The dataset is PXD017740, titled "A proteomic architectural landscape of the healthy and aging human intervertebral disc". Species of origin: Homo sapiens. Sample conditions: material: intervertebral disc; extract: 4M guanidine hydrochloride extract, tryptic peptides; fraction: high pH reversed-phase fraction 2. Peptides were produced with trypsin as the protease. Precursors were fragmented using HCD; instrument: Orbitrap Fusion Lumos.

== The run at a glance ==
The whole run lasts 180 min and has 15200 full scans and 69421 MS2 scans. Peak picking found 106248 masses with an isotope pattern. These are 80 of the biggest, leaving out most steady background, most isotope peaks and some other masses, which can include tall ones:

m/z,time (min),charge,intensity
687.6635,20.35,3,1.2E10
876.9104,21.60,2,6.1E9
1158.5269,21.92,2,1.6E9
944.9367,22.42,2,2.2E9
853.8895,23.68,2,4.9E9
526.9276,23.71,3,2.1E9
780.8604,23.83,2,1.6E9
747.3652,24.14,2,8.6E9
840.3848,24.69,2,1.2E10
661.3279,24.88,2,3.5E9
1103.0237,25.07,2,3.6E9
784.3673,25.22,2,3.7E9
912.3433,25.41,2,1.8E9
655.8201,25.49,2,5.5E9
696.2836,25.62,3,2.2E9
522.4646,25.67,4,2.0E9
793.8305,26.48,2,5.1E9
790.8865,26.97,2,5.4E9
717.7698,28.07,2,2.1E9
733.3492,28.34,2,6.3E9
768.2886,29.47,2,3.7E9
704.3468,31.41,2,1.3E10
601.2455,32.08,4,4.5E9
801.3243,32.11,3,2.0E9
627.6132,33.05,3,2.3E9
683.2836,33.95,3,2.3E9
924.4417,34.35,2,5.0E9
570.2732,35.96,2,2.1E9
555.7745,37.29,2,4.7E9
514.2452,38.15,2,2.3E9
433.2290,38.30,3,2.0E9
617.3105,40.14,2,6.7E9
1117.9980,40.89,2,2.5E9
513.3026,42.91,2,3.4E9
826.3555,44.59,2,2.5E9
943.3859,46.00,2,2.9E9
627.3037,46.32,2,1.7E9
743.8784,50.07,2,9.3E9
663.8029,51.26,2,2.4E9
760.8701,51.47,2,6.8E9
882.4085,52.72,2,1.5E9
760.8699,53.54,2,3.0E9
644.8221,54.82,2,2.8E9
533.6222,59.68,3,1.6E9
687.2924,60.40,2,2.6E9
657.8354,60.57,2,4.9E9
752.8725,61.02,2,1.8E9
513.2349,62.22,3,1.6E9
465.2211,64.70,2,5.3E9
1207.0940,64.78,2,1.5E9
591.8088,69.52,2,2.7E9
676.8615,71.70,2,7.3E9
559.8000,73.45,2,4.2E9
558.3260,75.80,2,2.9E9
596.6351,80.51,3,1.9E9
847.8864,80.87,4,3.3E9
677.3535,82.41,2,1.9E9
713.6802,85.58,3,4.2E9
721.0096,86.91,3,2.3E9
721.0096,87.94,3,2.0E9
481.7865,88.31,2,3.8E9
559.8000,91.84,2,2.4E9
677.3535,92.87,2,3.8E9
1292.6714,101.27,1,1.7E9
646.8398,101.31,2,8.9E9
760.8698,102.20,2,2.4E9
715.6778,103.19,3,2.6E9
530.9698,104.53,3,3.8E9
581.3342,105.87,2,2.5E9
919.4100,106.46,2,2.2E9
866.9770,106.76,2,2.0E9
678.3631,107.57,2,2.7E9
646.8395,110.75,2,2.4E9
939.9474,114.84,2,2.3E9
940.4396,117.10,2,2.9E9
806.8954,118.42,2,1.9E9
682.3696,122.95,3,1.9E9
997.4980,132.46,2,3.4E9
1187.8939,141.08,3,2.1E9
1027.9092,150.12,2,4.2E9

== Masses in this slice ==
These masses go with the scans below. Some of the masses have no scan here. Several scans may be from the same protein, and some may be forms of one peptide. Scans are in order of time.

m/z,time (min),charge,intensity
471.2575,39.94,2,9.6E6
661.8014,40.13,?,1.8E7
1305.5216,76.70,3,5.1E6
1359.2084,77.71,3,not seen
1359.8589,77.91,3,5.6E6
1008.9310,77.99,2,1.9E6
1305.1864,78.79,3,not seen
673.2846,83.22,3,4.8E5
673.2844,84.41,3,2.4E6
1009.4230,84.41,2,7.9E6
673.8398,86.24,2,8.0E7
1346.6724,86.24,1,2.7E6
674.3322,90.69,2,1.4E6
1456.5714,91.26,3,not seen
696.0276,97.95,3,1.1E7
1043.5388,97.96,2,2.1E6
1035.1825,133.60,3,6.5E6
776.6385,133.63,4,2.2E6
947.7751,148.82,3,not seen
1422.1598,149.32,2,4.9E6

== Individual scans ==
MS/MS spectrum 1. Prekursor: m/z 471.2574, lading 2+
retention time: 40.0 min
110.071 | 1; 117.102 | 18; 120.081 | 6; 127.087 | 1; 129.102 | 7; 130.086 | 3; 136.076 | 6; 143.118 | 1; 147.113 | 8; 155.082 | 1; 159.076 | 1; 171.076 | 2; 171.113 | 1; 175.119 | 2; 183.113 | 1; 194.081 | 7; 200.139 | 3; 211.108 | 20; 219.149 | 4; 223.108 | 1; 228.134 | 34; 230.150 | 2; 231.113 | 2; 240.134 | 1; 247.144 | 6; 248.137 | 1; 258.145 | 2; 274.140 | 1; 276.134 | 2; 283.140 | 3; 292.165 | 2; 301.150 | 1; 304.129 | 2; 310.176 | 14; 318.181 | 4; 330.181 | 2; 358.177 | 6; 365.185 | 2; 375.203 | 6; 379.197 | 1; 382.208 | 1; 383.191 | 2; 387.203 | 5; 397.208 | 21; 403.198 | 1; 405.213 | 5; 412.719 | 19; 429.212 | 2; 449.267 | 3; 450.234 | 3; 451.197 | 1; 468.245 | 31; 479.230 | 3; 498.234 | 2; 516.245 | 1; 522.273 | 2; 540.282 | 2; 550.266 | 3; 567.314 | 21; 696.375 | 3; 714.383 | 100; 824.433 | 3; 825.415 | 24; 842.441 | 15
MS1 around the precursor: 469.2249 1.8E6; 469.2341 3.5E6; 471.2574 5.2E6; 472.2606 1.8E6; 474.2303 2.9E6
Ions assigned:
y(1)	147.113
y(2)	310.176
y(3)	397.208
y(4)	468.245
y(5)	567.314
y(6)	714.383
y(7)	842.441
b(2)	228.134
b(3)	375.203
y(1)-18	129.102
y(1)-17	130.086
y(2)-18	292.165
y(3)-18	379.197
y(4)-18	450.234
y(6)-18	696.375
y(7)-18	824.433
y(7)-17	825.415
y(7)-18^2	412.719
b(2)-17	211.108
b(3)-17	358.177
a(2)	200.139
internal VA-28	143.118
internal AS	159.076
internal VA	171.113
internal FV-28	219.149
internal VAS-18	240.134
internal FV	247.144
internal QF-28	248.137
internal VAS	258.145
internal QF	276.134
internal FVA	318.181
internal FVAS	405.213
immonium F	120.081
immonium Y	136.076
Suggested sequence: VQFVASYK
Confidence: 0.99
Protein: Lactadherin (MFGE8, Q08431)

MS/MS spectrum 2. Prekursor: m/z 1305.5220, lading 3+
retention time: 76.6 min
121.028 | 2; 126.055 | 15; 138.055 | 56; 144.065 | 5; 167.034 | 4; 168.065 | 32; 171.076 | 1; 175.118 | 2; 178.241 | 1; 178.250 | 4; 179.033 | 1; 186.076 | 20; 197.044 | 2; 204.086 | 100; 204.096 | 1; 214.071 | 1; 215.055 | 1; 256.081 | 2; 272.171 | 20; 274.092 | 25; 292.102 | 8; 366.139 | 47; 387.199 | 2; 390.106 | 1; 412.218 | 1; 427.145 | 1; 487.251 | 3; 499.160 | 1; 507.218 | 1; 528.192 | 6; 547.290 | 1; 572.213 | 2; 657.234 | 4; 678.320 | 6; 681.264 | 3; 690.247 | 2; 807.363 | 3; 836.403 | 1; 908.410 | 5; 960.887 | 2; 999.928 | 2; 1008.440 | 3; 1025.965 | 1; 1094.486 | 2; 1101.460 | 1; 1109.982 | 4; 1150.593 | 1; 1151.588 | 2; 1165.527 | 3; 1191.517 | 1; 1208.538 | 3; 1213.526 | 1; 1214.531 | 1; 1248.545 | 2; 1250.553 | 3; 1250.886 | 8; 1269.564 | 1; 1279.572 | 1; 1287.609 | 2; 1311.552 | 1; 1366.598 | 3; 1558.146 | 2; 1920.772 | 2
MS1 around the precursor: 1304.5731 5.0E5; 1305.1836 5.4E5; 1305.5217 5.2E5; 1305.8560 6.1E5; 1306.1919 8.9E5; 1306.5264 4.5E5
Ions assigned:
y(1)	175.118
y(2)	272.171
y(3)	387.199
y(5)	678.320
y(6)	807.363
y(7)	908.410
y(8)	1094.486
y(9)	1208.538
y(10)	1279.572
y(11)	1366.598
b(11)-18	1191.517
ox HexNAc fragment	138.055
ox HexNAc fragment	144.065
ox HexNAc-2H2O	168.065
ox HexNAc-H2O	186.076
ox HexNAc	204.086
ox HexHexNAc	366.139
ox Hex2HexNAc	528.192
Y0^2	1008.440
Y1^2	1109.982
Suggested sequence: VAYSNDSANWTEYQDPR with an N-glycan of about 1899 Da, composition not settled
Confidence: 0.90
Protein: Lactadherin (MFGE8, Q08431)

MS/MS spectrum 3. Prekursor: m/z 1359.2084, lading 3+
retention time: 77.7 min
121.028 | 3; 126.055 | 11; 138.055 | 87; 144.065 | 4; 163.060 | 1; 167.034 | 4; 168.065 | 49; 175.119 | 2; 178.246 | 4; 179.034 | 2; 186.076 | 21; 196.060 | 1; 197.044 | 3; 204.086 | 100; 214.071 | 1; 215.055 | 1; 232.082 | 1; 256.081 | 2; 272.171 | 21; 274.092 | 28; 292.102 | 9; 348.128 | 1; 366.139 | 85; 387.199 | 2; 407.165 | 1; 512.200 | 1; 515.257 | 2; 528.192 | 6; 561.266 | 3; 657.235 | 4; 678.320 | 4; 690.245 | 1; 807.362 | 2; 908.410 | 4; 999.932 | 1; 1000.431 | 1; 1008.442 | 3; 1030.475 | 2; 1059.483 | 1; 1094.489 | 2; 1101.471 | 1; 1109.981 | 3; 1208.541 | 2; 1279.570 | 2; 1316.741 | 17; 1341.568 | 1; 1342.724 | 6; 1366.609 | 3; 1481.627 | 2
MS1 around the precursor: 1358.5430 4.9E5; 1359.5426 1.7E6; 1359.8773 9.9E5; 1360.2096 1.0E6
Ions assigned:
y(1)	175.119
y(2)	272.171
y(3)	387.199
y(4)	515.257
y(5)	678.320
y(6)	807.362
y(7)	908.410
y(8)	1094.489
y(9)	1208.541
y(10)	1279.570
y(11)	1366.609
y(12)	1481.627
ox HexNAc fragment	138.055
ox HexNAc fragment	144.065
ox HexNAc-2H2O	168.065
ox HexNAc-H2O	186.076
ox HexNAc	204.086
ox NeuAc-H2O	274.092
ox NeuAc	292.102
ox HexHexNAc	366.139
ox HexHexNAcFuc	512.200
ox Hex2HexNAc	528.192
ox HexHexNAcNeuAc	657.235
Y0^2	1008.442
Y1^2	1109.981
Suggested sequence: VAYSNDSANWTEYQDPR, carrying an N-glycan of composition HexNAc4Hex5Fuc1NeuAc1 (+2059.735 Da) at an undetermined site
Confidence: 0.90
Protein: Lactadherin (MFGE8, Q08431)

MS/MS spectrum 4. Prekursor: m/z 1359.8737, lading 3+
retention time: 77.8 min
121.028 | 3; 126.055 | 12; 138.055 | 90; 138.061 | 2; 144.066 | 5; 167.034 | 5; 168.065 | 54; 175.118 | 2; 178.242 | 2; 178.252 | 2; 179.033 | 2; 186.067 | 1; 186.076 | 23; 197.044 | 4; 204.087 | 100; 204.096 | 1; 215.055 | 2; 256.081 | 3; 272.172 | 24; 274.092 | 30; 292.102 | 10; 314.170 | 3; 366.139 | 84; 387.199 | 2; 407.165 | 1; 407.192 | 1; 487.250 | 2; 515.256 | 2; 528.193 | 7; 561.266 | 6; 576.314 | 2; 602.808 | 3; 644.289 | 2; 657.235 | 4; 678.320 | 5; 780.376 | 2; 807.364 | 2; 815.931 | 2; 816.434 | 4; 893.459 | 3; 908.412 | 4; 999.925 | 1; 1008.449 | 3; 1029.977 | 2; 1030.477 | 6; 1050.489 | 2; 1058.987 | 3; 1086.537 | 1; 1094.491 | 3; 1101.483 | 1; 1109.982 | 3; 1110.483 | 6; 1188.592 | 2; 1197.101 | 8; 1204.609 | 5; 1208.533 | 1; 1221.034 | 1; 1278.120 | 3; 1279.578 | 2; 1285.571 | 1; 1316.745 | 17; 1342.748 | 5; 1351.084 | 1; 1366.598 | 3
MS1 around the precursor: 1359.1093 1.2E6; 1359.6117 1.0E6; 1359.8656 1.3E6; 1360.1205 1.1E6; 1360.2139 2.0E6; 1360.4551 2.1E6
Ions assigned:
y(1)	175.118
y(2)	272.172
y(3)	387.199
y(4)	515.256
y(5)	678.320
y(6)	807.364
y(7)	908.412
y(8)	1094.491
y(9)	1208.533
y(10)	1279.578
y(11)	1366.598
ox HexNAc fragment	138.055
ox HexNAc fragment	144.066
ox HexNAc-2H2O	168.065
ox HexNAc-H2O	186.076
ox HexNAc	204.087
ox HexHexNAc	366.139
ox Hex2HexNAc	528.193
Y0^2	1008.449
Y1^2	1109.982
Y1^2+i	1110.483
Suggested sequence: VAYSNDSANWTEYQDPR carrying about 2061 Da of N-glycan of unsettled composition, taking the precursor as the M+1 isotope peak
Confidence: 0.90
Protein: Lactadherin (MFGE8, Q08431)

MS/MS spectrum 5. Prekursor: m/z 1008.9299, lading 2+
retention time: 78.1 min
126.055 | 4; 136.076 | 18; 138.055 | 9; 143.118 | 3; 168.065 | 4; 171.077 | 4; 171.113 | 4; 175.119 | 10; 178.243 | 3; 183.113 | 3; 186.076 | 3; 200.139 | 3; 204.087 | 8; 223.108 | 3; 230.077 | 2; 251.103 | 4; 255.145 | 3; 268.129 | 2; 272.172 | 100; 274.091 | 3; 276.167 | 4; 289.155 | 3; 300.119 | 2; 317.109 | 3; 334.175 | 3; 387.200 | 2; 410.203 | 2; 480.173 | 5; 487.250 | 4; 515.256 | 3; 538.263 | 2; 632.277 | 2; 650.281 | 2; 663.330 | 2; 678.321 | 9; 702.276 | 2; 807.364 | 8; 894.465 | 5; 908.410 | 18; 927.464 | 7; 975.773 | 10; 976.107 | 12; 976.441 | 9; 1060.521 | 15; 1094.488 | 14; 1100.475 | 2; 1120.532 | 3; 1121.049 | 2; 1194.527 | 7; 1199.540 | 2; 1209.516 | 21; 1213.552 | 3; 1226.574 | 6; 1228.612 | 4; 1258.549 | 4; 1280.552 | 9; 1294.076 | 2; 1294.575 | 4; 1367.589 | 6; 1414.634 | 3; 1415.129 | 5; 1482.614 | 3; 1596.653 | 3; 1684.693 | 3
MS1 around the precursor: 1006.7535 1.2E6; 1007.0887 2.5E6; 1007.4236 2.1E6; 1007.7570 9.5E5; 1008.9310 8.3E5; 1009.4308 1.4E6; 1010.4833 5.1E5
Ions assigned:
y(1)	175.119
y(2)	272.172
y(3)	387.200
y(4)	515.256
y(5)	678.321
y(6)	807.364
y(7)	908.410
y(8)	1094.488
y(9)	1209.516
y(10)	1280.552
y(11)	1367.589
y(12)	1482.614
y(13)	1596.653
b(2)	171.113
b(3)	334.175
b(6)	650.281
y(2)-17	255.145
a(2)	143.118
internal YS-28	223.108
internal ND	230.077
internal YS	251.103
internal SND	317.109
internal YSND	480.173
immonium Y	136.076
Suggested sequence: VAYSNDSAN(+0.98)WTEYQDPR
Confidence: 0.99
Protein: Lactadherin (MFGE8, Q08431)

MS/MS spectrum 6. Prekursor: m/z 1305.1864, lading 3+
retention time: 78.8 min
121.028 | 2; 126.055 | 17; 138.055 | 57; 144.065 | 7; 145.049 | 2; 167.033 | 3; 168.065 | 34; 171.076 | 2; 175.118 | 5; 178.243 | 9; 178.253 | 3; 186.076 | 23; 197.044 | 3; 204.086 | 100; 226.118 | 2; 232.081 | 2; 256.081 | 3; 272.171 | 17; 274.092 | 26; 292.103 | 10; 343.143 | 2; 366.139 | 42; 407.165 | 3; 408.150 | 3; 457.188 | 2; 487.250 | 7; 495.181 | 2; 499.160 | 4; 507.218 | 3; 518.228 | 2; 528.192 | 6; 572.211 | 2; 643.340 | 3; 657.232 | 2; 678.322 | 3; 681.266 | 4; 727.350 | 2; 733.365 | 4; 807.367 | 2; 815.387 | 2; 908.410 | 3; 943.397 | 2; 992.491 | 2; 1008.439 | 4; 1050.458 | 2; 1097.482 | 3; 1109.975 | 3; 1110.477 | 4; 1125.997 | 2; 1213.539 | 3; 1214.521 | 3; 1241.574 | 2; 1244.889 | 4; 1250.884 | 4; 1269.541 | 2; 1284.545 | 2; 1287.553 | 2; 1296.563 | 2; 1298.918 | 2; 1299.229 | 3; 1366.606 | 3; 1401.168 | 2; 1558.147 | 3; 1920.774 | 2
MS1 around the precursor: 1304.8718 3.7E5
Ions assigned:
y(1)	175.118
y(2)	272.171
y(5)	678.322
y(6)	807.367
y(7)	908.410
y(11)	1366.606
b(5)-17	518.228
ox HexNAc fragment	138.055
ox HexNAc fragment	144.065
ox HexNAc-2H2O	168.065
ox HexNAc-H2O	186.076
ox HexNAc	204.086
ox NeuAc-H2O	274.092
ox NeuAc	292.103
ox HexHexNAc	366.139
ox Hex2HexNAc	528.192
ox HexHexNAcNeuAc	657.232
Y0^2	1008.439
Y1^2	1109.975
Y2+Fuc^2	1284.545
Y1^2+i	1110.477
Suggested sequence: VAYSNDSANWTEYQDPR, glycosylated (about 1898 Da of glycan, composition uncertain)
Confidence: 0.90
Protein: Lactadherin (MFGE8, Q08431)

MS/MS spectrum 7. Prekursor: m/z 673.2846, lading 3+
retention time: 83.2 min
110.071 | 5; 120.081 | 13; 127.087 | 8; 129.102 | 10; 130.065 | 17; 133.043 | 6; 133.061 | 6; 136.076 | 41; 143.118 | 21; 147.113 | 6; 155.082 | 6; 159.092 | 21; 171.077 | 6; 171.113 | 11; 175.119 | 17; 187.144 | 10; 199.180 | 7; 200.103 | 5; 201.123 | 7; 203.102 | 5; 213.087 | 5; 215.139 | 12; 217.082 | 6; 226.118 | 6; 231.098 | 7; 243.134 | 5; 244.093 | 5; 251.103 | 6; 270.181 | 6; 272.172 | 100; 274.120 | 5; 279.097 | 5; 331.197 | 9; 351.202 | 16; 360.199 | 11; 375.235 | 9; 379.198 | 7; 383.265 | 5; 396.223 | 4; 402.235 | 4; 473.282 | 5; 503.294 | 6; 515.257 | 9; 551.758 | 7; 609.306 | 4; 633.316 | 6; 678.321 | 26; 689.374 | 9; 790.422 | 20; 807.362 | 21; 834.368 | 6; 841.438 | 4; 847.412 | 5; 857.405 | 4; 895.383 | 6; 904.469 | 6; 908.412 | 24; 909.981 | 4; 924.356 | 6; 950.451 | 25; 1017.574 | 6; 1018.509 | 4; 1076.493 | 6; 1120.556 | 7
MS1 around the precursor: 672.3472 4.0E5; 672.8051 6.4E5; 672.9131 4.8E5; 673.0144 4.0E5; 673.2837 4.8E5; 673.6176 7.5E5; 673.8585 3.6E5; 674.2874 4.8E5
Compared with scan 5, the neutral mass is about 0.99 Da heavier. Shared peaks include scan 5's b(2), y(1), y(2), y(4), y(5), y(6) and y(7).
Ions assigned:
y(1)	175.119
y(2)	272.172
y(4)	515.257
y(5)	678.321
y(6)	807.362
y(7)	908.412
b(2)	171.113
b(9)	924.356
a(2)	143.118
internal TE-28	203.102
internal DP	213.087
internal TE	231.098
internal QD	244.093
internal YS	251.103
immonium Y	136.076
immonium W	159.092
Suggested sequence: VAYSN(+0.98)DSAN(+0.98)WTEYQDPR
Confidence: 0.90
Protein: Lactadherin (MFGE8, Q08431)

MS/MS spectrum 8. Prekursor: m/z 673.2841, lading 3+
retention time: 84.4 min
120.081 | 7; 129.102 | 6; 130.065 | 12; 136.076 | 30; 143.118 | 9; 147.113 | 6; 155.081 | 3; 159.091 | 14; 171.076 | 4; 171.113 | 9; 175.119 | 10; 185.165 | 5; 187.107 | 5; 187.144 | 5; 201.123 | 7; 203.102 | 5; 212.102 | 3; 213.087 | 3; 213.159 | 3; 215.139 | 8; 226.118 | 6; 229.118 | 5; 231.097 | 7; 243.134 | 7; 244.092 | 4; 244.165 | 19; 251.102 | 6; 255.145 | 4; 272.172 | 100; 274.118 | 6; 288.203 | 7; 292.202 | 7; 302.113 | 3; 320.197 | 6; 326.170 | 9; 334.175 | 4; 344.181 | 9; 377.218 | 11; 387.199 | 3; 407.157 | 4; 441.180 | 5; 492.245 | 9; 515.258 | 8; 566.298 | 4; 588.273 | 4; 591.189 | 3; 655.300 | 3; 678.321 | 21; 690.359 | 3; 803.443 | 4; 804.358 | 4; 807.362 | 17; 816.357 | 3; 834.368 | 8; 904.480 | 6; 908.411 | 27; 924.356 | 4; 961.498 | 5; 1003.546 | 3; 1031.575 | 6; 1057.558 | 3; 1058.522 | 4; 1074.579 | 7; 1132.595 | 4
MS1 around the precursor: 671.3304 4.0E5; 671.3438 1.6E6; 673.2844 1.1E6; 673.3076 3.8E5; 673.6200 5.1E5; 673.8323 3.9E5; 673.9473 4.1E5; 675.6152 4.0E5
Same precursor as scan 7. Shared peaks include scan 7's b(2), b(9), y(1), y(2), y(4), y(5), y(6) and y(7).
Ions assigned:
y(1)	175.119
y(2)	272.172
y(3)	387.199
y(4)	515.258
y(5)	678.321
y(6)	807.362
y(7)	908.411
b(2)	171.113
b(3)	334.175
b(9)	924.356
y(2)-17	255.145
a(2)	143.118
internal TE-28	203.102
internal DP	213.087
internal TE	231.097
internal QD	244.092
internal YS	251.102
internal N(+0.98)W-28	274.118
internal N(+0.98)W	302.113
internal YQD	407.157
immonium Y	136.076
immonium W	159.091
Suggested sequence: VAYSN(+0.98)DSAN(+0.98)WTEYQDPR
Confidence: 0.90
Protein: Lactadherin (MFGE8, Q08431)

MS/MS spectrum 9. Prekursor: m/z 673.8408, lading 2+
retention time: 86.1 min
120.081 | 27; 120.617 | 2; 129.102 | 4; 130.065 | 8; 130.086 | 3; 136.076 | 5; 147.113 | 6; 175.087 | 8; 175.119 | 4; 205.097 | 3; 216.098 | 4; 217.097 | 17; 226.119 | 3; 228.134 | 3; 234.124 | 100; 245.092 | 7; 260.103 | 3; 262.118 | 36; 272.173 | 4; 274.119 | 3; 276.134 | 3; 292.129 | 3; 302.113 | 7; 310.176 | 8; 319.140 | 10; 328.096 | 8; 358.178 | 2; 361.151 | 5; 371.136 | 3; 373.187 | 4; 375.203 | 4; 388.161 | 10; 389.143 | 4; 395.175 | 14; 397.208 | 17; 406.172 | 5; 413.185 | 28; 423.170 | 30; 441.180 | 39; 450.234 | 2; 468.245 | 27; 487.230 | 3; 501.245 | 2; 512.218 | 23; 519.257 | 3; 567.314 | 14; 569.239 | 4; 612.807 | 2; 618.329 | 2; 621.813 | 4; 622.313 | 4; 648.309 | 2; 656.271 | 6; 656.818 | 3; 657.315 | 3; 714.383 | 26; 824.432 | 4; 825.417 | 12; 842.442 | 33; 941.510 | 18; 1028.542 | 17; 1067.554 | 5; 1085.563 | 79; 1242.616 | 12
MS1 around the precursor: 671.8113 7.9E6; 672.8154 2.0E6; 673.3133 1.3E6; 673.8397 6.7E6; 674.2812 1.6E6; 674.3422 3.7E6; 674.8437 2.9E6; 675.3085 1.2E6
Against scan 1, this peptide measures about 405.17 Da heavier. Recurring here: that scan's y(1), y(2), y(3), y(4), y(5), y(6) and y(7).
Ions assigned:
y(1)	147.113
y(2)	310.176
y(3)	397.208
y(4)	468.245
y(5)	567.314
y(6)	714.383
y(7)	842.442
y(8)	941.510
y(9)	1028.542
y(10)	1085.563
b(2)	262.118
b(3)	319.140
b(4)	406.172
y(1)-18	129.102
y(1)-17	130.086
y(4)-18	450.234
y(7)-18	824.432
y(7)-17	825.417
y(10)-18	1067.554
b(2)-17	245.092
b(3)-17	302.113
b(4)-18	388.161
b(4)-17	389.143
b(5)-18	487.230
a(2)	234.124
internal FG	205.097
internal VQ	228.134
internal FGS-18	274.119
internal QF	276.134
internal FGS	292.129
internal VQF	375.203
immonium F	120.081
immonium Y	136.076
Suggested sequence: NFGSVQFVASYK
Confidence: 0.99
Protein: Lactadherin (MFGE8, Q08431)

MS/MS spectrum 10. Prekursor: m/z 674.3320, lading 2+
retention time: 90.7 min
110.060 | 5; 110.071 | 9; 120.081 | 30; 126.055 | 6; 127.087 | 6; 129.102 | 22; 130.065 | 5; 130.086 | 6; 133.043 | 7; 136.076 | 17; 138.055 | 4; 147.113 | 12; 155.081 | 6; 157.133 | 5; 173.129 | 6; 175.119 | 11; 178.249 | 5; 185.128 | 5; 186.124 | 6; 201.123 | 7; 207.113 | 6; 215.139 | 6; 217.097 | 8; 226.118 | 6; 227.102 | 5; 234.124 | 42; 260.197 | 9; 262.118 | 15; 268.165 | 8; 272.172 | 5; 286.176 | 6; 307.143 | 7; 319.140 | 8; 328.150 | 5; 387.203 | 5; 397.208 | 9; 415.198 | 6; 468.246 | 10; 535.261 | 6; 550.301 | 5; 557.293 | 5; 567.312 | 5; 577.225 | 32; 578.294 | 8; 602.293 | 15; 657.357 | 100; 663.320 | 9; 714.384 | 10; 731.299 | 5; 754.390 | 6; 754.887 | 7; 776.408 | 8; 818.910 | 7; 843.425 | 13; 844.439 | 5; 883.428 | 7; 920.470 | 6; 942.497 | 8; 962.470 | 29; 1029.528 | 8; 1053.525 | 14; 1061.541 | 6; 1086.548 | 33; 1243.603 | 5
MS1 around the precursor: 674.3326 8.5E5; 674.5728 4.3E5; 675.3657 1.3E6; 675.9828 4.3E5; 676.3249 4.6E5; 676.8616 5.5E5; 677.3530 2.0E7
Against scan 9, this peptide measures about 0.98 Da heavier. Shared peaks include scan 9's b(2), b(3), y(1), y(3), y(4), y(5) and y(6). Shifted by that mass: that scan's y(7) to 843.425, y(8) to 942.497, y(9) to 1029.528, y(10) to 1086.548.
Ions assigned:
y(1)	147.113
y(3)	397.208
y(4)	468.246
y(5)	567.312
y(6)	714.384
y(7)	843.425
y(8)	942.497
y(9)	1029.528
y(10)	1086.548
b(2)	262.118
b(3)	319.140
y(1)-18	129.102
y(1)-17	130.086
y(10)-17^2	535.261
a(2)	234.124
immonium F	120.081
immonium Y	136.076
Suggested sequence: NFGSVQ(+0.98)FVASYK
Confidence: 0.99
Protein: Lactadherin (MFGE8, Q08431)

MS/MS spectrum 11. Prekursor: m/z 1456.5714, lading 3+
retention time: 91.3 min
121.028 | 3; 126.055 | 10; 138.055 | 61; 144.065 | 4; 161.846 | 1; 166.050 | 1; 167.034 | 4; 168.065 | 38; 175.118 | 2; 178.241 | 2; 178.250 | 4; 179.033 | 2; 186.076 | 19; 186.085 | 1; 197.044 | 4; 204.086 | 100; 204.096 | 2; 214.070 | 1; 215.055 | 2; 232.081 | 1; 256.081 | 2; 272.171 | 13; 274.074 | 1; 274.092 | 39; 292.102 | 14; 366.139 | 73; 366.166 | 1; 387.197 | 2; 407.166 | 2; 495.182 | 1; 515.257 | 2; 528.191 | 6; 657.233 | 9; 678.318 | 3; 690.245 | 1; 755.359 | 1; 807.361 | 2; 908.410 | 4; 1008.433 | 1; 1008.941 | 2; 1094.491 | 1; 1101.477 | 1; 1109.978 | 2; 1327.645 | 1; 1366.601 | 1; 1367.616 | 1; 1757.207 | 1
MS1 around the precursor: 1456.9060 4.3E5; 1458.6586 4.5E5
Ions assigned:
y(1)	175.118
y(2)	272.171
y(3)	387.197
y(4)	515.257
y(5)	678.318
y(6)	807.361
y(7)	908.410
y(8)	1094.491
y(11)	1366.601
ox HexNAc fragment	138.055
ox HexNAc fragment	144.065
ox HexNAc-2H2O	168.065
ox HexNAc-H2O	186.076
ox HexNAc	204.086
ox NeuAc-H2O	274.092
ox NeuAc	292.102
ox HexHexNAc	366.139
ox Hex2HexNAc	528.191
ox HexHexNAcNeuAc	657.233
Y0^2	1008.433
Y1^2	1109.978
internal AN	186.085
Y0^2+i	1008.941
y(11)+i	1367.616
Suggested sequence: VAYSNDSANWTEYQDPR plus an N-glycan near 2352 Da; its composition is open
Confidence: 0.90
Protein: Lactadherin (MFGE8, Q08431)

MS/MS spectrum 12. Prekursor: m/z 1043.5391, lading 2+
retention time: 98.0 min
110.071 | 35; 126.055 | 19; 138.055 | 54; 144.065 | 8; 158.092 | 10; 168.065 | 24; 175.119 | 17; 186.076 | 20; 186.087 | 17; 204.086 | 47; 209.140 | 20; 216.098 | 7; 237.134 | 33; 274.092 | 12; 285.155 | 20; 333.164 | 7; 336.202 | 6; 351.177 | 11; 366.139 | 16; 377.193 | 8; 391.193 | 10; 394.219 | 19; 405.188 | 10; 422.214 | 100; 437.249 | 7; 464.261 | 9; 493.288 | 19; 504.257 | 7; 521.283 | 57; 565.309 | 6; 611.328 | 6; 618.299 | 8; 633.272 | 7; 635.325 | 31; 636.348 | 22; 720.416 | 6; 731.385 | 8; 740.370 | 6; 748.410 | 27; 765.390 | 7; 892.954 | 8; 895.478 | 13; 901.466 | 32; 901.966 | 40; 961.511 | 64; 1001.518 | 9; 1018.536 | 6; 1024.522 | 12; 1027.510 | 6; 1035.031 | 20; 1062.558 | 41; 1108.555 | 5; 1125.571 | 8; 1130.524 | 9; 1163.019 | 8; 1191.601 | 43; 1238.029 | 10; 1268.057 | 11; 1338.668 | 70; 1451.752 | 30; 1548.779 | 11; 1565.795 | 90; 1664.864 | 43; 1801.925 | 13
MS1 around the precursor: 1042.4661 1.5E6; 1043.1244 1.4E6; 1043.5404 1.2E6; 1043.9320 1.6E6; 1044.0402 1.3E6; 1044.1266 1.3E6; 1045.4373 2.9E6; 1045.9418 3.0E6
Ions assigned:
y(1)	175.119
y(3)	437.249
y(4)	565.309
y(5)	636.348
y(6)	765.390
y(8)	961.511
y(9)	1062.558
y(10)	1191.601
y(11)	1338.668
y(12)	1451.752
y(13)	1565.795
y(14)	1664.864
y(15)	1801.925
y(15)^2	901.466
b(2)	186.087
b(3)	285.155
b(4)	422.214
b(5)	521.283
b(6)	635.325
b(7)	748.410
b(8)	895.478
b(9)	1024.522
b(10)	1125.571
y(13)-17	1548.779
y(15)-17^2	892.954
b(4)-17	405.188
b(5)-17	504.257
b(6)-17	618.299
b(7)-17	731.385
a(2)	158.092
a(4)	394.219
a(5)	493.288
a(7)	720.416
parent-17^2	1035.031
internal VH-28	209.140
internal VH	237.134
internal VHV	336.202
internal HVN	351.177
internal HVNL	464.261
immonium H	110.071
y(15)^2+i	901.966
Suggested sequence: NAVHVNLFETPVEAQYVR
Confidence: 0.99
Protein: Lactadherin (MFGE8, Q08431)

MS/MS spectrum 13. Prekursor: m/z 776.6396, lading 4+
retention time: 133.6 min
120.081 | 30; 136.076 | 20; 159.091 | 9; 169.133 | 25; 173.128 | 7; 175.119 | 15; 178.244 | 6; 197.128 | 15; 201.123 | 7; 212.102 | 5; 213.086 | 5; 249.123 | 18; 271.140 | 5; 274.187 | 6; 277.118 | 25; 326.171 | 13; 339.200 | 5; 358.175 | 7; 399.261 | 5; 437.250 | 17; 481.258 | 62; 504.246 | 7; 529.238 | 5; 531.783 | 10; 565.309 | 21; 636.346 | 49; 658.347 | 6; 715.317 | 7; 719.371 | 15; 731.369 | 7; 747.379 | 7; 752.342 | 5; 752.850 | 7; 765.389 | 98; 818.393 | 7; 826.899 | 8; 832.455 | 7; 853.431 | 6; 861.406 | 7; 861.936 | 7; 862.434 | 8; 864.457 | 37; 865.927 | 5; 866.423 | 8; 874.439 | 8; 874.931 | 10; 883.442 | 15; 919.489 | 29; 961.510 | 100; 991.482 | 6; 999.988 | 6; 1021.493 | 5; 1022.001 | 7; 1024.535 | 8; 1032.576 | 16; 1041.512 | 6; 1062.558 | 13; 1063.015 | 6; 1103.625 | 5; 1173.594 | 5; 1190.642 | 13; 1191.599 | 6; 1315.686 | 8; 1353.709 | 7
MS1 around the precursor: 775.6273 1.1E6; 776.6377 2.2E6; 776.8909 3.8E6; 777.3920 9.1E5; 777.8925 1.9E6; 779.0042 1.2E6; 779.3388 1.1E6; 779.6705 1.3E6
Relative to scan 12, the neutral mass is about 1017.47 Da heavier. Shared peaks include that scan's y(1), y(3), y(4), y(5), y(6), y(8), y(9) and y(10).
Ions assigned:
y(1)	175.119
y(2)	274.187
y(3)	437.250
y(4)	565.309
y(5)	636.346
y(6)	765.389
y(7)	864.457
y(8)	961.510
y(8)^2	481.258
y(9)	1062.558
y(9)^2	531.783
y(10)	1191.599
b(2)	277.118
b(14)^2	826.899
b(15)^2	883.442
b(17)^2	1021.493
y(10)-18	1173.594
b(3)-18	358.175
b(5)-18	529.238
b(6)-18	715.317
b(14)-17^2	818.393
b(15)-18^2	874.439
b(15)-17^2	874.931
b(18)-18^2	1063.015
a(2)	249.123
internal PV-28	169.133
internal PV	197.128
internal VGN	271.140
internal PVE	326.171
internal NLFE	504.246
immonium F	120.081
immonium Y	136.076
immonium W	159.091
b(17)^2+i	1022.001
Suggested sequence: EFVGNWNK(+43.01)NAVHVNLFETPVEAQYVR
Confidence: 0.75
Protein: Lactadherin (MFGE8, Q08431), if the peptide is right

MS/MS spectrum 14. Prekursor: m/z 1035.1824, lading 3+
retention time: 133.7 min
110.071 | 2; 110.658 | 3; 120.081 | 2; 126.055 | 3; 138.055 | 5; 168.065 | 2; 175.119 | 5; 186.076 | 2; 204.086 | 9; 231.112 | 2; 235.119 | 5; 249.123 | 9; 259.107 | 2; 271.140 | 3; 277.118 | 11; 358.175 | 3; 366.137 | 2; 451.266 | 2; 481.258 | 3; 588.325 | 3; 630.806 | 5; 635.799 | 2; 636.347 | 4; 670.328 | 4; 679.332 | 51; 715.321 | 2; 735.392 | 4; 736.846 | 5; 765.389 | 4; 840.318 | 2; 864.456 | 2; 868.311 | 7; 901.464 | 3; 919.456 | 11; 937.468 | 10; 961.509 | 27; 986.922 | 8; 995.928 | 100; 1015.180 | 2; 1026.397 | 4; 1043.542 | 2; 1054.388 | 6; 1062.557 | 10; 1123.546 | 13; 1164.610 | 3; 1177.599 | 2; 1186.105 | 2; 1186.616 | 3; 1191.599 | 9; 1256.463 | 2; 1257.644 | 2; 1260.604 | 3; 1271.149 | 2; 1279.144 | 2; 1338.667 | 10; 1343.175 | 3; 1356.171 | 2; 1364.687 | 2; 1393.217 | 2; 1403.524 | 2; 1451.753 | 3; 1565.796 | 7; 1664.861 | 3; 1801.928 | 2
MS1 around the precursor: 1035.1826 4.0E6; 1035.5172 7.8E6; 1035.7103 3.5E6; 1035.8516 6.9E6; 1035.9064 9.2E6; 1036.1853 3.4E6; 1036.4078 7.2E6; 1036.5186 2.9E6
Relative to scan 12, the neutral mass is about 1017.46 Da heavier. Shared peaks include that scan's y(9), y(10), y(11), y(12), y(13), y(14), y(15) and y(15)^2.
Ions assigned:
y(1)	175.119
y(5)	636.347
y(6)	765.389
y(7)	864.456
y(8)	961.509
y(8)^2	481.258
y(9)	1062.557
y(10)	1191.599
y(11)	1338.667
y(12)	1451.753
y(13)	1565.796
y(14)	1664.861
y(15)	1801.928
y(15)^2	901.464
y(18)^2	1043.542
y(20)^2	1186.105
y(21)^2	1279.144
y(23)^2	1364.687
b(2)	277.118
y(20)-17^2	1177.599
y(23)-17^2	1356.171
b(2)-18	259.107
b(3)-18	358.175
b(6)-18	715.321
a(2)	249.123
internal VGN	271.140
immonium H	110.071
immonium F	120.081
y(20)^2+i	1186.616
Suggested sequence: EFVGNWNK(+43.01)NAVHVNLFETPVEAQYVR
Confidence: 0.90
Protein: Lactadherin (MFGE8, Q08431)

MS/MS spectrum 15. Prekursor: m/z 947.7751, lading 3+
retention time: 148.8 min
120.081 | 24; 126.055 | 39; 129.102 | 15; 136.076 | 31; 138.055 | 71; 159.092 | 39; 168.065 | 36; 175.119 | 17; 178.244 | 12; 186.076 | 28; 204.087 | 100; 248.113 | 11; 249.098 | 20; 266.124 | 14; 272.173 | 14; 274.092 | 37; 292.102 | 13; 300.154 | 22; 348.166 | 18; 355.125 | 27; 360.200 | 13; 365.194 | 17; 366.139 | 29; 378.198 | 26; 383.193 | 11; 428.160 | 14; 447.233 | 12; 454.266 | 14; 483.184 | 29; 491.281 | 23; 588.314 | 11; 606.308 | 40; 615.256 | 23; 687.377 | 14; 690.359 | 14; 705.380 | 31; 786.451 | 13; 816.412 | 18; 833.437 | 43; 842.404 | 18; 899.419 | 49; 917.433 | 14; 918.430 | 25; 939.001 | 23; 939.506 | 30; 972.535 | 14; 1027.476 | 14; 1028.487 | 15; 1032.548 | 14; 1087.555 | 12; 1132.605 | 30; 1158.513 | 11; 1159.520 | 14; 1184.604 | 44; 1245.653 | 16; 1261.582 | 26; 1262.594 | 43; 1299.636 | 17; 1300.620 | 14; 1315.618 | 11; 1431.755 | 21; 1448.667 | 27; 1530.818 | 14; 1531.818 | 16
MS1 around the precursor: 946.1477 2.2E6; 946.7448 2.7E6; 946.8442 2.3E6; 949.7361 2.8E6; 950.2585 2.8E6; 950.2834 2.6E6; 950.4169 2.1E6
Ions assigned:
y(4)	378.198
y(5)	491.281
y(6)	606.308
y(7)	705.380
y(8)	833.437
y(10)	1132.605
b(8)	917.433
y(1)-18	129.102
y(7)-18	687.377
y(8)-17	816.412
y(17)-18^2	918.430
y(23)-18^2	1262.594
b(6)-17	615.256
b(8)-18	899.419
b(10)-18	1027.476
immonium F	120.081
immonium Y	136.076
immonium W	159.092
b(10)-18+i	1028.487
Suggested sequence: QGNFNAWVAGSYGNDQWLQVDLGSSK
Confidence: 0.90
Protein: Lactadherin (MFGE8, Q08431)

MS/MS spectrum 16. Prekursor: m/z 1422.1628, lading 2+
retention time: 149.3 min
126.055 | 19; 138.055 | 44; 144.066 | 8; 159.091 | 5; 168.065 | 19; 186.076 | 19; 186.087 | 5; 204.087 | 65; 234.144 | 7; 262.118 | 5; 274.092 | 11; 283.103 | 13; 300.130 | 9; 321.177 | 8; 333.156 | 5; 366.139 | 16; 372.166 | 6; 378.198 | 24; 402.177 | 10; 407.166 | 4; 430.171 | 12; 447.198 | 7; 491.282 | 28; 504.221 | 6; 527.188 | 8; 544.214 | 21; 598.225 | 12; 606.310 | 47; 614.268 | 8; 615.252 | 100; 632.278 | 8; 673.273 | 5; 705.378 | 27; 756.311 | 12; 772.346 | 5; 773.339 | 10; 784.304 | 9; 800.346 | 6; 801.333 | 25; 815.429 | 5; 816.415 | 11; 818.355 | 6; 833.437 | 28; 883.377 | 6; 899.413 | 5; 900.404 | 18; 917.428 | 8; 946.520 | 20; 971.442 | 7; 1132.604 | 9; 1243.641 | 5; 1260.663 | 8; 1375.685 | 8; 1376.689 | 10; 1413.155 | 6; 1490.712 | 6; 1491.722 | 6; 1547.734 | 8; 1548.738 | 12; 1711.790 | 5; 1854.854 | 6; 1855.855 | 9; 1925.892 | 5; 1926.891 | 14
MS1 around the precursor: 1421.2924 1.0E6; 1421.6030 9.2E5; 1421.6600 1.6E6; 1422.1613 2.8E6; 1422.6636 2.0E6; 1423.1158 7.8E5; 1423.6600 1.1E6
Ions assigned:
y(2)	234.144
y(3)	321.177
y(4)	378.198
y(5)	491.282
y(6)	606.310
y(7)	705.378
y(8)	833.437
y(9)	946.520
y(10)	1132.604
y(11)	1260.663
y(12)	1375.685
y(13)	1490.712
y(14)	1547.734
y(16)^2	899.413
y(17)	1854.854
y(18)	1925.892
b(2)	186.087
b(3)	300.130
b(4)	447.198
b(6)	632.278
b(7)	818.355
b(8)	917.428
y(8)-18	815.429
y(8)-17	816.415
y(11)-17	1243.641
b(3)-17	283.103
b(4)-17	430.171
b(5)-17	544.214
b(6)-18	614.268
b(6)-17	615.252
b(7)-18	800.346
b(7)-17	801.333
b(8)-17	900.404
b(9)-17	971.442
parent-17^2	1413.155
internal NF	262.118
internal FNA	333.156
internal NAW	372.166
immonium W	159.091
y(12)+i	1376.689
y(13)+i	1491.722
y(14)+i	1548.738
y(17)+i	1855.855
y(18)+i	1926.891
Suggested sequence: QGNFNAWVAGSYGN(+0.98)DQWLQVDLGSSK via the M+1 peak
Confidence: 0.90
Protein: Lactadherin (MFGE8, Q08431)

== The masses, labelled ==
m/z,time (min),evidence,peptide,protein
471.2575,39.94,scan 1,VQFVASYK,MFGE8
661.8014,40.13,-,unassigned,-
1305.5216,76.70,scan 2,"VAYSNDSANWTEYQDPR, glycosylated (about 1899 Da of glycan, composition uncertain)",MFGE8
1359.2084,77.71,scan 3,VAYSNDSANWTEYQDPR with an N-glycan of composition HexNAc4Hex5Fuc1NeuAc1 (+2059.735 Da) (unlocalised),MFGE8
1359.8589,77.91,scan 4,"VAYSNDSANWTEYQDPR plus an N-glycan near 2061 Da; its composition is open, taking the precursor as the M+1 isotope peak",MFGE8
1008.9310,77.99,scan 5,VAYSNDSAN(+0.98)WTEYQDPR,MFGE8
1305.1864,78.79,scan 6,VAYSNDSANWTEYQDPR carrying about 1898 Da of N-glycan of unsettled composition,MFGE8
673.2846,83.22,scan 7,VAYSN(+0.98)DSAN(+0.98)WTEYQDPR,MFGE8
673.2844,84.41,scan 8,VAYSN(+0.98)DSAN(+0.98)WTEYQDPR,MFGE8
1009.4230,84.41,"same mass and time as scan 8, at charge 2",VAYSN(+0.98)DSAN(+0.98)WTEYQDPR,MFGE8
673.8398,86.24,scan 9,NFGSVQFVASYK,MFGE8
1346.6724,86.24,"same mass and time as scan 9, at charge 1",NFGSVQFVASYK,MFGE8
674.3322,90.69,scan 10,NFGSVQ(+0.98)FVASYK,MFGE8
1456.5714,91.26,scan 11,"VAYSNDSANWTEYQDPR with an N-glycan of about 2352 Da, composition not settled",MFGE8
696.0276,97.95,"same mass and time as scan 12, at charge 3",NAVHVNLFETPVEAQYVR,MFGE8
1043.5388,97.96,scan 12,NAVHVNLFETPVEAQYVR,MFGE8
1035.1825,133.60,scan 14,EFVGNWNK(+43.01)NAVHVNLFETPVEAQYVR,MFGE8
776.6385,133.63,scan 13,EFVGNWNK(+43.01)NAVHVNLFETPVEAQYVR (uncertain),"MFGE8, if the peptide is right"
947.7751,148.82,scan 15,QGNFNAWVAGSYGNDQWLQVDLGSSK,MFGE8
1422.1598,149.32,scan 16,QGNFNAWVAGSYGN(+0.98)DQWLQVDLGSSK via the M+1 peak,MFGE8

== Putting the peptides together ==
- Scans 1, 2, 3, 4, 5, 6, 7, 8, 9, 10, 11, 12, 14, 15 and 16: 6 peptides of Lactadherin (MFGE8, Q08431). These scans cover residues 181-206, 272-297 and 309-337 of its 387 residues. Scan 13 may belong here too.